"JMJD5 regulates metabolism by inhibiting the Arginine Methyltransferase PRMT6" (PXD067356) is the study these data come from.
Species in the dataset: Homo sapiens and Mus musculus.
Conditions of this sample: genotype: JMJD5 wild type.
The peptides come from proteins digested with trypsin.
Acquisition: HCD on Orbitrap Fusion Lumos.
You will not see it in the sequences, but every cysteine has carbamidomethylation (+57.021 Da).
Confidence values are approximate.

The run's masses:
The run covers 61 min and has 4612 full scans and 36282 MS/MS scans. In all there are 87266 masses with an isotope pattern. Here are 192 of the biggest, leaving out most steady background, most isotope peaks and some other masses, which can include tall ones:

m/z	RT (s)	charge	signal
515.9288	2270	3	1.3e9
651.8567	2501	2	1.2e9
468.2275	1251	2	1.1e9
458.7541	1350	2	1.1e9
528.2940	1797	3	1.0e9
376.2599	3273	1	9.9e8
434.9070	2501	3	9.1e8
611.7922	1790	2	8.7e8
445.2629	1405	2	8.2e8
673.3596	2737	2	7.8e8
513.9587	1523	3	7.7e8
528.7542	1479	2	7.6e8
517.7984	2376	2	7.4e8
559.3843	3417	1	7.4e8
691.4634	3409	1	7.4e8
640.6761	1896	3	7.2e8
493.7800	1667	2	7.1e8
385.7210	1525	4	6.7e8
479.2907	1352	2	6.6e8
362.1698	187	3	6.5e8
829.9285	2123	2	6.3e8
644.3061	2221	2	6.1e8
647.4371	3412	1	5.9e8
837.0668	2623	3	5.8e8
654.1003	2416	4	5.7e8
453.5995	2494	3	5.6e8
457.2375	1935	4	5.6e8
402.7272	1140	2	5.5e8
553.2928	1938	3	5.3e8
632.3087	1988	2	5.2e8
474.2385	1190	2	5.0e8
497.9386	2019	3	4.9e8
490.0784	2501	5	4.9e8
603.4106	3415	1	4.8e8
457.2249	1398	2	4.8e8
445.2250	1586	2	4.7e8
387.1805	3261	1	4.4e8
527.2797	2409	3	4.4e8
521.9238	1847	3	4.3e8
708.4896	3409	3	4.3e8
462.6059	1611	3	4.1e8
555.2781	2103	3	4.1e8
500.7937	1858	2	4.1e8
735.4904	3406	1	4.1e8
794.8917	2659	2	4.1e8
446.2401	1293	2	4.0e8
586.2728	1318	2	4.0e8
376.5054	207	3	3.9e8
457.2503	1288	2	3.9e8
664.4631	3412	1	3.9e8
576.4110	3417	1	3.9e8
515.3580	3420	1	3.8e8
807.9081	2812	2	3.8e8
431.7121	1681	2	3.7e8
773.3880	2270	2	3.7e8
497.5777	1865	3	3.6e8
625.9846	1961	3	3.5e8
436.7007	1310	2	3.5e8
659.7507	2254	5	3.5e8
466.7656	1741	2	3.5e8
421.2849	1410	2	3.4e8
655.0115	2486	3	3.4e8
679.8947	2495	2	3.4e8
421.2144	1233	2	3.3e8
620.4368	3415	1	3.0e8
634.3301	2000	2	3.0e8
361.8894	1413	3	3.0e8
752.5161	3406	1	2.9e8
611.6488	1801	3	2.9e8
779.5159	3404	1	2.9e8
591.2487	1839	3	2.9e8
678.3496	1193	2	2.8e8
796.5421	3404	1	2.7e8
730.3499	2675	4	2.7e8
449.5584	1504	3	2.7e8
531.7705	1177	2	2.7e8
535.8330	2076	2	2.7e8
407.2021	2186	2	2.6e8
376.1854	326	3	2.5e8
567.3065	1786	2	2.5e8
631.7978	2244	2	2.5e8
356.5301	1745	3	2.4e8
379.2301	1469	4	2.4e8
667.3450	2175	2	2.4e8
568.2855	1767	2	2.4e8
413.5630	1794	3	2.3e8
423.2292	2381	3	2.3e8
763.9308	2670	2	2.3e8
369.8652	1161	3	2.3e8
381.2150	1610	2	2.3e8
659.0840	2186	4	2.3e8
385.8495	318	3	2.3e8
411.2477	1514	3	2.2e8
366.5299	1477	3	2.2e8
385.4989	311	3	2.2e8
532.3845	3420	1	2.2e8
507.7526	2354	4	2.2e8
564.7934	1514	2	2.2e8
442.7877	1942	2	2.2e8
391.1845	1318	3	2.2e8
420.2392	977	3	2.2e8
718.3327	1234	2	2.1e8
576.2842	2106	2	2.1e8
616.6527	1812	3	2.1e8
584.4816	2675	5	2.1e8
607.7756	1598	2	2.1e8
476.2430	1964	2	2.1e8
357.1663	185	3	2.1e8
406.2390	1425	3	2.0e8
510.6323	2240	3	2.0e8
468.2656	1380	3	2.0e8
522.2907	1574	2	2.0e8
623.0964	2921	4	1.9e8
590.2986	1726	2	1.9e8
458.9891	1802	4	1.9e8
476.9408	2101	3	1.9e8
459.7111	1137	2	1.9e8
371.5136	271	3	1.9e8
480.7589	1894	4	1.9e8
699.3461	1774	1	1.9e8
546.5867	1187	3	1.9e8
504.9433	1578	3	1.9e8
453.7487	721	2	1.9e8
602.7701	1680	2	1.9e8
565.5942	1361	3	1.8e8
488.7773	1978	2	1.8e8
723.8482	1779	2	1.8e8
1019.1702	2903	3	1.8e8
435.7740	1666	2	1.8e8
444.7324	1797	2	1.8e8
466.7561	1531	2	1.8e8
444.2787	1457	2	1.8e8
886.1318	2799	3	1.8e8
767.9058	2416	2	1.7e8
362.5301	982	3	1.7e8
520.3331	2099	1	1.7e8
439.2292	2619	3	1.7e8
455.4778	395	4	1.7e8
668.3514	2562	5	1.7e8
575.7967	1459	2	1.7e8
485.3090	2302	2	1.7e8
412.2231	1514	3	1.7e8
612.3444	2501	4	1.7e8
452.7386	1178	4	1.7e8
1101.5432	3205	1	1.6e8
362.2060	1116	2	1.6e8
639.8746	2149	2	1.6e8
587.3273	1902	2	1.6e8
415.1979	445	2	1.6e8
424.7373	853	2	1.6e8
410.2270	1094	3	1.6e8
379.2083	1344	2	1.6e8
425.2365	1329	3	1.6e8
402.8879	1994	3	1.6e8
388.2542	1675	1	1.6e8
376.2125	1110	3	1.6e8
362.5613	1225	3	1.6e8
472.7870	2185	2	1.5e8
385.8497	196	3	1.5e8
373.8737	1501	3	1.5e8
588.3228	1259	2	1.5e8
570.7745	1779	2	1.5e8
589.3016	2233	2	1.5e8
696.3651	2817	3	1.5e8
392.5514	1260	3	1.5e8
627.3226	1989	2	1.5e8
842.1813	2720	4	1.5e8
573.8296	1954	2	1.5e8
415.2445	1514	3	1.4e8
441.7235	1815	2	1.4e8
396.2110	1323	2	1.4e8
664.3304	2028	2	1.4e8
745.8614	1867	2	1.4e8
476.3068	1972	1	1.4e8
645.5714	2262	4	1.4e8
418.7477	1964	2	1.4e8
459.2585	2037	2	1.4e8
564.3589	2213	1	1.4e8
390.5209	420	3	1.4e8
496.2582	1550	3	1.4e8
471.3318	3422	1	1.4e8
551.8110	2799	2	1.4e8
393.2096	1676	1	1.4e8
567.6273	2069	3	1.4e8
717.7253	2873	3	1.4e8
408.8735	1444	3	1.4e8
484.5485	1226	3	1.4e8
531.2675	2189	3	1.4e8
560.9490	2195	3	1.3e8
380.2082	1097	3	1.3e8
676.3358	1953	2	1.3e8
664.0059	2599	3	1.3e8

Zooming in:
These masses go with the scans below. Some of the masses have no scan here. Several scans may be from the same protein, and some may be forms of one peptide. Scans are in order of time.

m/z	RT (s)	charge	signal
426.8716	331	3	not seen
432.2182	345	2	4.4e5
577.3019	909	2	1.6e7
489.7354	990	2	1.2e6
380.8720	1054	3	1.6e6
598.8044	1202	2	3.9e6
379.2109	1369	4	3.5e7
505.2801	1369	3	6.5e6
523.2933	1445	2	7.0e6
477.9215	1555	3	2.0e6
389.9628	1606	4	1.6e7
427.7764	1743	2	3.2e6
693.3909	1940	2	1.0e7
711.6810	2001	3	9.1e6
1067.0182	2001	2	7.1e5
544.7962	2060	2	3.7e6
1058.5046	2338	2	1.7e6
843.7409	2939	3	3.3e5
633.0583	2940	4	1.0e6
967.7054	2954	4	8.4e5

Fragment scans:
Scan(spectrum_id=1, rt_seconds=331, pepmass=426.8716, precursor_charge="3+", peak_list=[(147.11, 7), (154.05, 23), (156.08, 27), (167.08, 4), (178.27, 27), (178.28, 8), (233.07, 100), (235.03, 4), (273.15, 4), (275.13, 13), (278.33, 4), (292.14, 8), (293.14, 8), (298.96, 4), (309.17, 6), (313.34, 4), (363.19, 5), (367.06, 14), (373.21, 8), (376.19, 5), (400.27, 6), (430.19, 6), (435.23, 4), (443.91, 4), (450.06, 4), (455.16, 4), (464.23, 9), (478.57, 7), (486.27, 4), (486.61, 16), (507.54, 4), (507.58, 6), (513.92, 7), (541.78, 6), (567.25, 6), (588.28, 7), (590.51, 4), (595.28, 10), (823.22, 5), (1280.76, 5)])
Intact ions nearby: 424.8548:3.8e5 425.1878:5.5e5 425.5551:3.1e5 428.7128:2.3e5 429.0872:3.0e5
Assigned peaks: nothing assigned
Top candidate: no peptide assigned

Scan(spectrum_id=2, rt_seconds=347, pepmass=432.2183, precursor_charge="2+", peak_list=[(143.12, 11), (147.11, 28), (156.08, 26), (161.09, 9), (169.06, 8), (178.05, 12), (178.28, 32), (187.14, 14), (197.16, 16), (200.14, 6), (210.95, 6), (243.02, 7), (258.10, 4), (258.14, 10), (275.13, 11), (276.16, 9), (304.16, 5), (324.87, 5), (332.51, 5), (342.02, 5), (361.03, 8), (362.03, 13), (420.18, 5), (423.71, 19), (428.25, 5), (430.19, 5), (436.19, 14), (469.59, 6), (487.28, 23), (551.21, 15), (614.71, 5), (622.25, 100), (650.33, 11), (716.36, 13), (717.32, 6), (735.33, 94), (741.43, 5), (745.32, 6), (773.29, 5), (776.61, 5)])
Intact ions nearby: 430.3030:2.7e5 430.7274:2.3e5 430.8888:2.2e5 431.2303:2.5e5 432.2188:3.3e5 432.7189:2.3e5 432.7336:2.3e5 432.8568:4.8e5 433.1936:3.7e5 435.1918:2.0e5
Assigned peaks: y1 at 147.11 | y2-H2O at 258.14 | y2 at 276.16 | prec-NH3 2+ at 423.71 | b4 at 428.25 | y3 at 436.19 | y4 at 551.21 | y5 at 622.25 | b6 at 717.32 | y6 at 735.33
Top candidate: KLADCEK
Match confidence: very strong
Next best: none
From: Zinc finger protein 282 (ZNF282, Q9UDV7) (or a close relative)

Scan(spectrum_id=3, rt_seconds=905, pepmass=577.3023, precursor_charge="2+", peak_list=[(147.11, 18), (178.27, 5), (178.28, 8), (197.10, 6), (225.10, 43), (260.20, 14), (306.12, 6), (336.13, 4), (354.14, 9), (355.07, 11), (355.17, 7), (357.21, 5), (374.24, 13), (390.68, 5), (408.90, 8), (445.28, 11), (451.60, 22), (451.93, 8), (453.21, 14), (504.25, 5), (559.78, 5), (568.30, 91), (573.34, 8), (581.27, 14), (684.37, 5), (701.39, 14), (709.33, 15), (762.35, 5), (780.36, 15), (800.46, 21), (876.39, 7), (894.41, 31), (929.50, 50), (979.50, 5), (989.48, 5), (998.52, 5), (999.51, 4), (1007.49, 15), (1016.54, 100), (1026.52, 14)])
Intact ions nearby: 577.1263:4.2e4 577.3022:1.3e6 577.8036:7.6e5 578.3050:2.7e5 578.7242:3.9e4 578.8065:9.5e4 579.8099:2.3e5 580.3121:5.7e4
Assigned peaks: y1 at 147.11 | a2 at 197.10 | b2 at 225.10 | y2 at 260.20 | b3-H2O at 336.13 | b3 at 354.14 | b6 2+ at 355.17 | y3-NH3 at 357.21 | y3 at 374.24 | b7 2+ at 390.68 | y4 at 445.28 | b4 at 453.21 | b9 2+ at 504.25 | prec-H2O 2+ at 568.30 | y5 at 573.34 | b5 at 581.27 | y6-NH3 at 684.37 | y6 at 701.39 | b6 at 709.33 | b7-H2O at 762.35 | b7 at 780.36 | y7 at 800.46 | b8-H2O at 876.39 | b8 at 894.41 | y8 at 929.50 | a9 at 979.50 | b9-H2O at 989.48 | y9-H2O at 998.52 | y9-NH3 at 999.51 | b9 at 1007.49 | y9 at 1016.54
Top candidate: HSEVQQANLK
Match confidence: very strong
Next best: none
From: Coatomer subunit beta' (COPB2, P35606)

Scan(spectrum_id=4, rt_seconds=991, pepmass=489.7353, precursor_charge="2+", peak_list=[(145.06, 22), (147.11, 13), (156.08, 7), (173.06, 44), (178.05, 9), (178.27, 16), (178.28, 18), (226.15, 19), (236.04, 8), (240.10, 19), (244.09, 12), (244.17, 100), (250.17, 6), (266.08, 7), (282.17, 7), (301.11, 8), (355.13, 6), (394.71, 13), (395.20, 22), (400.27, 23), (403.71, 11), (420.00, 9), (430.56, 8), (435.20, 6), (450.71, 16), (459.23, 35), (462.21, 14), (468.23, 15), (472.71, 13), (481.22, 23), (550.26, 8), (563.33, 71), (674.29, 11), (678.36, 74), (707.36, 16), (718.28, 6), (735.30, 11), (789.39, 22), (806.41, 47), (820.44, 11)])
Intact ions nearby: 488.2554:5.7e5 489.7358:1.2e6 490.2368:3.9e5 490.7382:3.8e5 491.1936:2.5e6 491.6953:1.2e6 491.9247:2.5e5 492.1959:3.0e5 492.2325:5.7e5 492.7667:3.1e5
Assigned peaks: a2 at 145.06 | y1 at 147.11 | b2 at 173.06 | y2-H2O at 226.15 | y2 at 244.17 | y7-H2O 2+ at 394.71 | y7-NH3 2+ at 395.20 | y3 at 400.27 | y7 2+ at 403.71 | prec-NH3 2+ at 481.22 | b7-NH3 at 718.28 | b7 at 735.30 | y7-NH3 at 789.39 | y7 at 806.41
Top candidate: GDEGYGRPK
Match confidence: strong
Next best: none
From: Actin-binding Rho-activating protein (ABRA, Q8N0Z2)

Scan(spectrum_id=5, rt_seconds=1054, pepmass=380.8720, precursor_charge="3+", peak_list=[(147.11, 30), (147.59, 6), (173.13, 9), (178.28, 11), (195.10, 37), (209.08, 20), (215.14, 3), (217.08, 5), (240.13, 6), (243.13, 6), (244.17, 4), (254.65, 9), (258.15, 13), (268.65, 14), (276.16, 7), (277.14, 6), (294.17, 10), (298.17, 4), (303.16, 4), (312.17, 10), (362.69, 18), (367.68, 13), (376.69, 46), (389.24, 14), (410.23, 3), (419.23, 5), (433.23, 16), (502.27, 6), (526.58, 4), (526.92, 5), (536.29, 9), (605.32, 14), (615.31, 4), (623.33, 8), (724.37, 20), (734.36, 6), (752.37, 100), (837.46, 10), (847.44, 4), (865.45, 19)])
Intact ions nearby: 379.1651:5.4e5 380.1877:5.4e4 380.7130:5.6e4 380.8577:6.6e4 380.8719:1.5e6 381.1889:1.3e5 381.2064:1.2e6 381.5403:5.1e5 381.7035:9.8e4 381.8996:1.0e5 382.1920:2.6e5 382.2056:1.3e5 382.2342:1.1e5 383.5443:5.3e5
Assigned peaks: y1 at 147.11 | b2 2+ at 147.59 | internal-IE-CO at 215.14 | internal-ES at 217.08 | internal-IE at 243.13 | y2-H2O at 258.15 | b4 2+ at 268.65 | y2 at 276.16 | b2-NH3 at 277.14 | b2 at 294.17 | y5 2+ at 303.16 | b5 2+ at 312.17 | y6 2+ at 367.68 | b6 2+ at 376.69 | y3 at 389.24 | b7 2+ at 433.23 | y8 2+ at 502.27 | b4 at 536.29 | y5 at 605.32 | b5 at 623.33 | a6 at 724.37 | y6 at 734.36 | b6 at 752.37 | a7 at 837.46 | y7 at 847.44 | b7 at 865.45
Top candidate: HRIESELEK
Match confidence: very strong
Next best: none
From: IQ motif and SEC7 domain-containing protein 1 (IQSEC1, Q6DN90)

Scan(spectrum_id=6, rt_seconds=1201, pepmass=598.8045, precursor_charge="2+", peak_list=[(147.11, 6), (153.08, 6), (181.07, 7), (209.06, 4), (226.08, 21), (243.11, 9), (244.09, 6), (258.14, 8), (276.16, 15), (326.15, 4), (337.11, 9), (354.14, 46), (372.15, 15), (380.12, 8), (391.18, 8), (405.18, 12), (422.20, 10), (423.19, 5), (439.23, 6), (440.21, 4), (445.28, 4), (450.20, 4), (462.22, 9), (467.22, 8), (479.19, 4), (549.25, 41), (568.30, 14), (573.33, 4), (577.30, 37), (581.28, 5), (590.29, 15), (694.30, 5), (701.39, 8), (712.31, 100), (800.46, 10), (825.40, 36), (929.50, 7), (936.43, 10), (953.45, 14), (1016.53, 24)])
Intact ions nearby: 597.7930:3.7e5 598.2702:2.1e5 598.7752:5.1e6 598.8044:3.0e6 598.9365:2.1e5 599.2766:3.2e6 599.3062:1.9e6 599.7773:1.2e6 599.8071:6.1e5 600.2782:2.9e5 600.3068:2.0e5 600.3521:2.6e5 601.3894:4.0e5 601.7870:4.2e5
Relative to scan 3, the neutral mass is about 43.00 Da heavier. Recurring here: that scan's y1, y4, y5, y6, y7, y8 and y9.
Assigned peaks: y1 at 147.11 | a1 at 153.08 | b1 at 181.07 | y4 at 445.28 | y5 at 573.33 | prec-NH3 2+ at 590.29 | y6 at 701.39 | y7 at 800.46 | y8 at 929.50 | y9 at 1016.53
Top candidate: (carb)-HSEVQQANLK
Match confidence: strong
Next best: none
From: Coatomer subunit beta' (COPB2, P35606)

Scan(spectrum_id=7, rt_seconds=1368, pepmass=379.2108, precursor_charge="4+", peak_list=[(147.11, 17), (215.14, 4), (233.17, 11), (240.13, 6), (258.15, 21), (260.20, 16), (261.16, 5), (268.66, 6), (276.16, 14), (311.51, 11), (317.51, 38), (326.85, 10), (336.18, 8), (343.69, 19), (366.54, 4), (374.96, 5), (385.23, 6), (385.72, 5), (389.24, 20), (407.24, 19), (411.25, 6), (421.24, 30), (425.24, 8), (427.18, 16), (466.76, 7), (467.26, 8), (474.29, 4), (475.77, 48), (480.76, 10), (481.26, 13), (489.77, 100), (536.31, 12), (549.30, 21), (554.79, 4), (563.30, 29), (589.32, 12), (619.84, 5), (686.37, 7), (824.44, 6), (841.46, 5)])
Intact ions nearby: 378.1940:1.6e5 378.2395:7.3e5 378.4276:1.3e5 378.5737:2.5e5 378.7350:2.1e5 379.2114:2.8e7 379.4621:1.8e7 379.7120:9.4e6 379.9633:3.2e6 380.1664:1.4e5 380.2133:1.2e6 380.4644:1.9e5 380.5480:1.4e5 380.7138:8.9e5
Assigned peaks: y1 at 147.11 | internal-FL-CO at 233.17 | y2-H2O at 258.15 | internal-FL at 261.16 | y4 2+ at 268.66 | y2 at 276.16 | b8 3+ at 326.85 | b5 2+ at 336.18 | prec-NH3 4+ at 374.96 | b6 2+ at 385.72 | y3 at 389.24 | b7 2+ at 421.24 | b8-H2O 2+ at 480.76 | b8-NH3 2+ at 481.26 | b8 2+ at 489.77 | y4 at 536.31 | b9-NH3 2+ at 554.79 | b9 2+ at 563.30 | b10 2+ at 619.84 | b7-NH3 at 824.44 | b7 at 841.46
Top candidate: EQRTRVAHFLEK
Match confidence: very strong
Next best: none
From: Coatomer subunit beta' (COPB2, P35606)

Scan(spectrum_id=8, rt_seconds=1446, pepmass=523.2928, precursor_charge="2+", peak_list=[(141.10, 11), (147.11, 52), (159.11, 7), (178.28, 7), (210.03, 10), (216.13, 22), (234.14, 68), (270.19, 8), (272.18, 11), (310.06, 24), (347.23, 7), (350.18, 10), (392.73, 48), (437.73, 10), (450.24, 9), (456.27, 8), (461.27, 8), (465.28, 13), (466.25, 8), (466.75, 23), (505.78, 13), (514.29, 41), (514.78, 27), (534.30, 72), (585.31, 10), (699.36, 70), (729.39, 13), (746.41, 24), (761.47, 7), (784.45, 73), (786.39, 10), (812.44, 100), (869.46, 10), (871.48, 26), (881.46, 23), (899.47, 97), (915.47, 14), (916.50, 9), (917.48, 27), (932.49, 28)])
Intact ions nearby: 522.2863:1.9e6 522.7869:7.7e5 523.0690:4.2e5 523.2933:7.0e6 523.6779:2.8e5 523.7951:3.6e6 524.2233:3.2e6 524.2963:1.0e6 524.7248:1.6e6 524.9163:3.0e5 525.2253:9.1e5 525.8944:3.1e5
Assigned peaks: y1 at 147.11 | y2-H2O at 216.13 | y2 at 234.14 | a2 at 272.18 | y3 at 347.23 | b5 2+ at 350.18 | b7 2+ at 450.24 | b3 at 456.27 | y4 at 461.27 | y7 2+ at 466.75 | prec-H2O 2+ at 514.29 | prec-NH3 2+ at 514.78 | b4 at 585.31 | b5 at 699.36 | y6-NH3 at 729.39 | y6 at 746.41 | a6 at 784.45 | b6 at 812.44 | a7 at 871.48 | b7-H2O at 881.46 | b7 at 899.47 | y7-NH3 at 915.47 | y7 at 932.49
Top candidate: LWRENLSK
Match confidence: very strong
Next best: none
From: Coatomer subunit beta' (COPB2, P35606)

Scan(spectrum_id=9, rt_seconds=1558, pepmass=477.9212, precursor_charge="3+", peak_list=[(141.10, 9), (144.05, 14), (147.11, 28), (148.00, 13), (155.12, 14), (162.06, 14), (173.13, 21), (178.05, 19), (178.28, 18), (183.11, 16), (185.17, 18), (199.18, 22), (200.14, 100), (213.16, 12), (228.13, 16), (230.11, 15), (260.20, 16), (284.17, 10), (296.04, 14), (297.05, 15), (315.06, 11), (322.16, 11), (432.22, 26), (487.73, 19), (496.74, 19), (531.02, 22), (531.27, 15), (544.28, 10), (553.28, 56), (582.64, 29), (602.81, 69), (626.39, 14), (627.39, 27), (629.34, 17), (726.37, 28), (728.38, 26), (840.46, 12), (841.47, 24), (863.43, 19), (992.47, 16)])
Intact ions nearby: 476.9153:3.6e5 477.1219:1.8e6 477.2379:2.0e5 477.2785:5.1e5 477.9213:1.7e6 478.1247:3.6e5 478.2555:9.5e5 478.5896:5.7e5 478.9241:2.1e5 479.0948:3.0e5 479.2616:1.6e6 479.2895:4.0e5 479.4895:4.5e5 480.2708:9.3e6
Assigned peaks: y1 at 147.11 | internal-IV-CO at 185.17 | a2 at 200.14 | internal-IV at 213.16 | b2 at 228.13 | y2 at 284.17 | y6 2+ at 432.22 | y7-H2O 2+ at 487.73 | y7 2+ at 496.74 | y8-H2O 2+ at 544.28 | y8 2+ at 553.28 | y9 2+ at 602.81 | y5 at 726.37 | y6 at 863.43 | y7 at 992.47
Top candidate: NIVLEHQQWHK
Match confidence: very strong
Next best: none
From: snRNA-activating protein complex subunit 1 (SNAPC1, Q16533)

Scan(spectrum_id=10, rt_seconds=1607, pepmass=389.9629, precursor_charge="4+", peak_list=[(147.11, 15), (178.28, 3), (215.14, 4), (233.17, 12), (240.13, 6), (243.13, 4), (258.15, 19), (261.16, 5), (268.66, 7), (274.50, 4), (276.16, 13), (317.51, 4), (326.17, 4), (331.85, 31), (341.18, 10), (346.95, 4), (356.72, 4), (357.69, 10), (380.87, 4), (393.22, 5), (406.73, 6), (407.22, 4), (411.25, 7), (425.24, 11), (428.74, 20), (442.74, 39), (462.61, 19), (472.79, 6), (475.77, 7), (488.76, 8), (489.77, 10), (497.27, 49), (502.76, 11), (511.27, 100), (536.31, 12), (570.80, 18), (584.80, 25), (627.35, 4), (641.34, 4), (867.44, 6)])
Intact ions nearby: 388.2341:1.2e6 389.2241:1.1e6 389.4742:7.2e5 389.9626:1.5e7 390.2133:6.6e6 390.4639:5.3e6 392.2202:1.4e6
Compared with scan 7, the neutral mass is about 43.01 Da heavier. Recurring here: that scan's y1, y2, y4 and y4 2+. Shifted by that mass, divided by the ion's charge: scan 7's b5 2+ to 357.69, b6 2+ to 407.22, b7 2+ to 442.74, b8 2+ to 511.27, b8 3+ to 341.18.
Assigned peaks: y1 at 147.11 | internal-LE-CO at 215.14 | internal-FL-CO at 233.17 | internal-LE at 243.13 | y2-H2O at 258.15 | internal-FL at 261.16 | y4 2+ at 268.66 | y2 at 276.16 | b8 3+ at 341.18 | y11 4+ at 346.95 | b5 2+ at 357.69 | b6 2+ at 407.22 | b7 2+ at 442.74 | b8-NH3 2+ at 502.76 | b8 2+ at 511.27 | y4 at 536.31 | b9 2+ at 584.80 | b10 2+ at 641.34 | b7-NH3 at 867.44
Top candidate: (carb)-EQRTRVAHFLEK
Match confidence: moderate
Next best: none
From: Coatomer subunit beta' (COPB2, P35606), if the peptide is right

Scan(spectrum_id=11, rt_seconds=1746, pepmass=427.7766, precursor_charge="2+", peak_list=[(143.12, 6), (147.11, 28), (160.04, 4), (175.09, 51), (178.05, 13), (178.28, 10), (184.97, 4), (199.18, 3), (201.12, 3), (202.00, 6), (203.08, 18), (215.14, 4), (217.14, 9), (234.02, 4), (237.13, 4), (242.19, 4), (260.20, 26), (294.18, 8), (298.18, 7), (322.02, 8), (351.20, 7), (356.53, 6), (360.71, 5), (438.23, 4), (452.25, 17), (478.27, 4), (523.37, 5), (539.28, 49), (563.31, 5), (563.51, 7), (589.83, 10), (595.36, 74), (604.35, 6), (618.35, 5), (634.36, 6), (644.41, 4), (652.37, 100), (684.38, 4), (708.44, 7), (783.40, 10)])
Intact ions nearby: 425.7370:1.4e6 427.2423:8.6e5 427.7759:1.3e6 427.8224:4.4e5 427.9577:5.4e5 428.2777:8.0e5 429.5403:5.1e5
Assigned peaks: y1 at 147.11 | y2-H2O at 242.19 | y2 at 260.20 | b5 2+ at 298.18 | b5 at 595.36 | y5 at 644.41 | b6 at 708.44
Top candidate: PLRLDIK
Match confidence: moderate
Next best: none
From: Coatomer subunit beta' (COPB2, P35606), if the peptide is right
Looks chimeric with: AMLSTGFK (2+), giving b2 at 203.08 | y2 at 294.18 | y3 at 351.20 | y4 at 452.25 | y5 at 539.28 | y6 at 652.37 | y7 at 783.40

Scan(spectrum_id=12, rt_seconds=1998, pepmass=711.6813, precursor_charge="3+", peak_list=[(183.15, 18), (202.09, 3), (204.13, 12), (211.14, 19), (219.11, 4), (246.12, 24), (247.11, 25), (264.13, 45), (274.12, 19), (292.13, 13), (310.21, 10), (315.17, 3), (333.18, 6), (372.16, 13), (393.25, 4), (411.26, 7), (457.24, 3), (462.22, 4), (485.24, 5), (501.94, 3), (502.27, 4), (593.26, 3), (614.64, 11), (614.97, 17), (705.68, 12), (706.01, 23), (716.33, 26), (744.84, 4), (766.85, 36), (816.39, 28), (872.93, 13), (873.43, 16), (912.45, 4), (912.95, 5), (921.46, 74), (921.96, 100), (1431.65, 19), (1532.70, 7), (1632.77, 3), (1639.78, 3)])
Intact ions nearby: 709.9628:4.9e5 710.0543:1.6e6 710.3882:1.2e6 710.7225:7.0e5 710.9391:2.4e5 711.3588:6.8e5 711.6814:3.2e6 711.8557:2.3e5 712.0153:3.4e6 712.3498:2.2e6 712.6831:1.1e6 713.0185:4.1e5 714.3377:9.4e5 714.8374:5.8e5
Assigned peaks: internal-PL-CO at 183.15 | y2 at 204.13 | internal-PL at 211.14 | a2 at 264.13 | b2-H2O at 274.12 | b2 at 292.13 | internal-PLV at 310.21 | y3-H2O at 315.17 | y3 at 333.18 | b3-NH3 at 372.16 | internal-PLVT at 411.26 | y4 at 462.22 | b4-NH3 at 485.24 | y5 at 593.26 | y16 3+ at 614.64 | y16 3+ 13C at 614.97 | prec-H2O 3+ at 705.68 | prec-NH3 3+ at 706.01 | y12 2+ at 716.33 | y13 2+ at 766.85 | y14 2+ at 816.39 | y15 2+ at 872.93 | y15 2+ 13C at 873.43 | y16-H2O 2+ at 912.45 | y16-NH3 2+ at 912.95 | y16 2+ at 921.46 | y16 2+ 13C at 921.96 | y12 at 1431.65 | y13 at 1532.70
Top candidate: QYPLVTPNEERNVMEEGK
Match confidence: very strong
Next best: none
From: Coatomer subunit beta' (COPB2, P35606)

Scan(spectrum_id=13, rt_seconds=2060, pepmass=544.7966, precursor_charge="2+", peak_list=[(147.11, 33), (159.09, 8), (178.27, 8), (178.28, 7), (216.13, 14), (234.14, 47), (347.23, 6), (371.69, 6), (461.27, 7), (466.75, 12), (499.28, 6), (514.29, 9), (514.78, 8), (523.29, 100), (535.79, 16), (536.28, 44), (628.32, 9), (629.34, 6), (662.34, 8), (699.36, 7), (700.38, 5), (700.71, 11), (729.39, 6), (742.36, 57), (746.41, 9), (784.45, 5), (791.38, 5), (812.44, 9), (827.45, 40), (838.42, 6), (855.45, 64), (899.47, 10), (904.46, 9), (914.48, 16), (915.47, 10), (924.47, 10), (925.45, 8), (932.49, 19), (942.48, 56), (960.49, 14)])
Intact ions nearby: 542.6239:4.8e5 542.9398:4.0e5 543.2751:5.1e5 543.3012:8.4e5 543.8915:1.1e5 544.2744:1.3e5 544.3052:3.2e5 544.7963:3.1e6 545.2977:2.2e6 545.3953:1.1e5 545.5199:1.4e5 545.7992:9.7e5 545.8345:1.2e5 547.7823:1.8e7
Compared with scan 8, the neutral mass is about 43.01 Da heavier. The peaks in common include that scan's y1, y2, y3, y4, y6, y7 and y7 2+. Shifted by that mass, divided by the ion's charge: that scan's b3 to 499.28, b4 to 628.32, b5 to 742.36, b5 2+ to 371.69, b6 to 855.45.
Assigned peaks: y1 at 147.11 | Imm-W at 159.09 | y2-H2O at 216.13 | y2 at 234.14 | y3 at 347.23 | b5 2+ at 371.69 | y4 at 461.27 | y7 2+ at 466.75 | b3 at 499.28 | prec-H2O 2+ at 535.79 | prec-NH3 2+ at 536.28 | b4 at 628.32 | y6-NH3 at 729.39 | b5 at 742.36 | y6 at 746.41 | a6 at 827.45 | b6-NH3 at 838.42 | b6 at 855.45 | y7-H2O at 914.48 | y7-NH3 at 915.47 | b7-H2O at 924.47 | b7-NH3 at 925.45 | y7 at 932.49 | b7 at 942.48
Top candidate: (carb)-LWRENLSK
Match confidence: strong
Next best: none
From: Coatomer subunit beta' (COPB2, P35606)

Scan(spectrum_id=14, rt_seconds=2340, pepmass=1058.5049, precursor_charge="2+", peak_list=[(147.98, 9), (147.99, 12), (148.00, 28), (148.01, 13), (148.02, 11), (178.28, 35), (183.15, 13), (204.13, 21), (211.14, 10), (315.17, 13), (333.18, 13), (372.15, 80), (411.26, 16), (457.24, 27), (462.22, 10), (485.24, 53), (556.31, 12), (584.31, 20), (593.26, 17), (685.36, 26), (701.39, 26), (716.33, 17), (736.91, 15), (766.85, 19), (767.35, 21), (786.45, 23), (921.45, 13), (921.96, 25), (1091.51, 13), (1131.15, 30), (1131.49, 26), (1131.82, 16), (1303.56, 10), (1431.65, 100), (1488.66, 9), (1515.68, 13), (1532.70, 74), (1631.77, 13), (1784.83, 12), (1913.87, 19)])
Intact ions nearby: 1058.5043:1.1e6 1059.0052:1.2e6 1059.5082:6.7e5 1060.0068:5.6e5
Compared with scan 12, the neutral mass is about 17.03 Da lighter. The peaks in common include scan 12's y3, y4, y5, y12, y12 2+, y13, y13 2+ and y16 2+.
Assigned peaks: internal-PL-CO at 183.15 | y2 at 204.13 | internal-PL at 211.14 | y3-H2O at 315.17 | y3 at 333.18 | b3 at 372.15 | internal-PLVT at 411.26 | a4 at 457.24 | y4 at 462.22 | b4 at 485.24 | a5 at 556.31 | b5 at 584.31 | y5 at 593.26 | b6 at 685.36 | y12 2+ at 716.33 | y13 2+ at 766.85 | y13 2+ 13C at 767.35 | y16 2+ at 921.45 | y16 2+ 13C at 921.96 | y9 at 1091.51 | y12 at 1431.65 | y13-NH3 at 1515.68 | y13 at 1532.70 | y14 at 1631.77
Top candidate: (pyro)-QYPLVTPNEERNVMEEGK
Match confidence: very strong
Next best: none
From: Coatomer subunit beta' (COPB2, P35606)

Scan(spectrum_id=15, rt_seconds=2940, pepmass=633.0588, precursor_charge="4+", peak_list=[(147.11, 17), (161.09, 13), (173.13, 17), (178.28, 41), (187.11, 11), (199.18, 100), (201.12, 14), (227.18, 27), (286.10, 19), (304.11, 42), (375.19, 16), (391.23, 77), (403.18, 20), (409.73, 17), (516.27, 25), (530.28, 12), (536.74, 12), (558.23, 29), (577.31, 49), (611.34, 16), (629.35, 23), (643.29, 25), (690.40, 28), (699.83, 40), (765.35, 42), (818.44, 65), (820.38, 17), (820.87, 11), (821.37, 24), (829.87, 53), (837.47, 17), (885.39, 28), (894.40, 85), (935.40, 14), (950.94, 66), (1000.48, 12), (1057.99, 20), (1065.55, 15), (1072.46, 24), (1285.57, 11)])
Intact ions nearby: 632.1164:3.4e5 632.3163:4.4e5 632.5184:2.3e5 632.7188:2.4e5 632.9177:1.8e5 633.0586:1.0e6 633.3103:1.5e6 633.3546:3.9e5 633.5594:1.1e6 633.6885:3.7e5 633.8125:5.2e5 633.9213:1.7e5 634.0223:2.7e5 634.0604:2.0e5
Assigned peaks: y1 at 147.11 | a2 at 199.18 | b2 at 227.18 | internal-TSD-H2O at 286.10 | internal-TSD at 304.11 | internal-TSDV at 403.18 | b5 at 530.28 | y8 2+ at 536.74 | b6-H2O at 611.34 | b6 at 629.35 | y10 2+ at 643.29 | y11 2+ at 699.83 | y12 2+ at 765.35 | y6 at 820.38 | y13-H2O 2+ at 820.87 | y13 2+ at 829.87 | y14-H2O 2+ at 885.39 | y14 2+ at 894.40 | y7 at 935.40 | y15 2+ at 950.94 | y16 2+ at 1000.48 | y17 2+ at 1057.99 | y8 at 1072.46 | y10 at 1285.57
Top candidate: LITSDVLEEMLNVHDHYQNMK
Match confidence: very strong
Next best: none
From: snRNA-activating protein complex subunit 1 (SNAPC1, Q16533)
Looks chimeric with: EANNFLWPFK (2+), giving y3 at 391.23 | y4 at 577.31 | y5 at 690.40 | y6 at 837.47 | y8 at 1065.55

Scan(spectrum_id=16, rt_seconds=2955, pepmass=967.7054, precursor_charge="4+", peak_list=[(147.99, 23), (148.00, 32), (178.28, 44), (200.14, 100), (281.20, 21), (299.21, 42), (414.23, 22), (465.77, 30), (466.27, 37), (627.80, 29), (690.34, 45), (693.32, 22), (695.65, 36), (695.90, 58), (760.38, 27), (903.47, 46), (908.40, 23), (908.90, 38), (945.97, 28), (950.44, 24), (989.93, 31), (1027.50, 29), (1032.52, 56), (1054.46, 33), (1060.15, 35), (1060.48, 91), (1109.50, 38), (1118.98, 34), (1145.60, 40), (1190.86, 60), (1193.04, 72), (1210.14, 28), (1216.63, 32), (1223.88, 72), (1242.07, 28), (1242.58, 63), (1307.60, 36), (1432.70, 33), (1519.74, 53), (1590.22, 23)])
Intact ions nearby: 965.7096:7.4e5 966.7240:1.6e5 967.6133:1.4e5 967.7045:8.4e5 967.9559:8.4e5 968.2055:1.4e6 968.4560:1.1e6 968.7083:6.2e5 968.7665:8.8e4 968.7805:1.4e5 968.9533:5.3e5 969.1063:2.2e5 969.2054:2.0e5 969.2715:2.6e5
Assigned peaks: b2 at 200.14 | b3-H2O at 281.20 | b3 at 299.21 | b4 at 414.23 | b11 2+ at 627.80 | b6 at 690.34 | b12 2+ at 693.32 | y14 2+ at 760.38 | y8 at 903.47 | b16 2+ at 908.40 | b16 2+ 13C at 908.90 | b17 2+ at 989.93 | y9 at 1032.52 | b18 2+ at 1054.46 | y28 3+ at 1060.15 | y28 3+ 13C at 1060.48 | y10 at 1145.60 | y11 at 1216.63 | y22 2+ at 1242.07 | y22 2+ 13C at 1242.58 | y23 2+ at 1307.60 | y13 at 1432.70 | y14 at 1519.74
Top candidate: AKVDEFPLCGHMVSDEYEQLSSEALEAARICANK
Match confidence: strong
Next best: none
From: Large ribosomal subunit protein uL16 (RPL10, P27635) (or a close relative)

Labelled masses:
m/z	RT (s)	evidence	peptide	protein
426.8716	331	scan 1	unlabelled	-
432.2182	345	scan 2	KLADCEK	ZNF282 (or a close relative)
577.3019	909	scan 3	HSEVQQANLK	COPB2
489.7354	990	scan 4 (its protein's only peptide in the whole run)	GDEGYGRPK	ABRA (rests on one peptide)
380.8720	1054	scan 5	HRIESELEK	IQSEC1
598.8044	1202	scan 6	(carb)-HSEVQQANLK	COPB2
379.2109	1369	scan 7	EQRTRVAHFLEK	COPB2
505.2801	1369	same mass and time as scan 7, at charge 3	EQRTRVAHFLEK	COPB2
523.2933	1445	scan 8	LWRENLSK	COPB2
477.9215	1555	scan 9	NIVLEHQQWHK	SNAPC1
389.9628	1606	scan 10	(carb)-EQRTRVAHFLEK (uncertain)	COPB2, if the peptide is right
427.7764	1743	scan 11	PLRLDIK (uncertain)	COPB2, if the peptide is right
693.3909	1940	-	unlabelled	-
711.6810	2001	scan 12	QYPLVTPNEERNVMEEGK	COPB2
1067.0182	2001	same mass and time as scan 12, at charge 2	QYPLVTPNEERNVMEEGK	COPB2
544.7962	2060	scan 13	(carb)-LWRENLSK	COPB2
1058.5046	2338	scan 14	(pyro)-QYPLVTPNEERNVMEEGK	COPB2
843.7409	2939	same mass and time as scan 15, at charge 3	LITSDVLEEMLNVHDHYQNMK	SNAPC1
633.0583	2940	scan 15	LITSDVLEEMLNVHDHYQNMK	SNAPC1
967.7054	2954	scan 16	AKVDEFPLCGHMVSDEYEQLSSEALEAARICANK	RPL10 (or a close relative)

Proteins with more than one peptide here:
- Scans 3, 6, 7, 8, 12, 13 and 14: 4 peptides of Coatomer subunit beta' (COPB2, P35606). These scans cover residues 319-328, 616-627, 772-779 and 823-840 of its 906 residues. Scans 10 and 11 may belong here too.
- Scans 9 and 15: 2 peptides of snRNA-activating protein complex subunit 1 (SNAPC1, Q16533). These scans cover residues 171-191 and 218-228 of its 368 residues.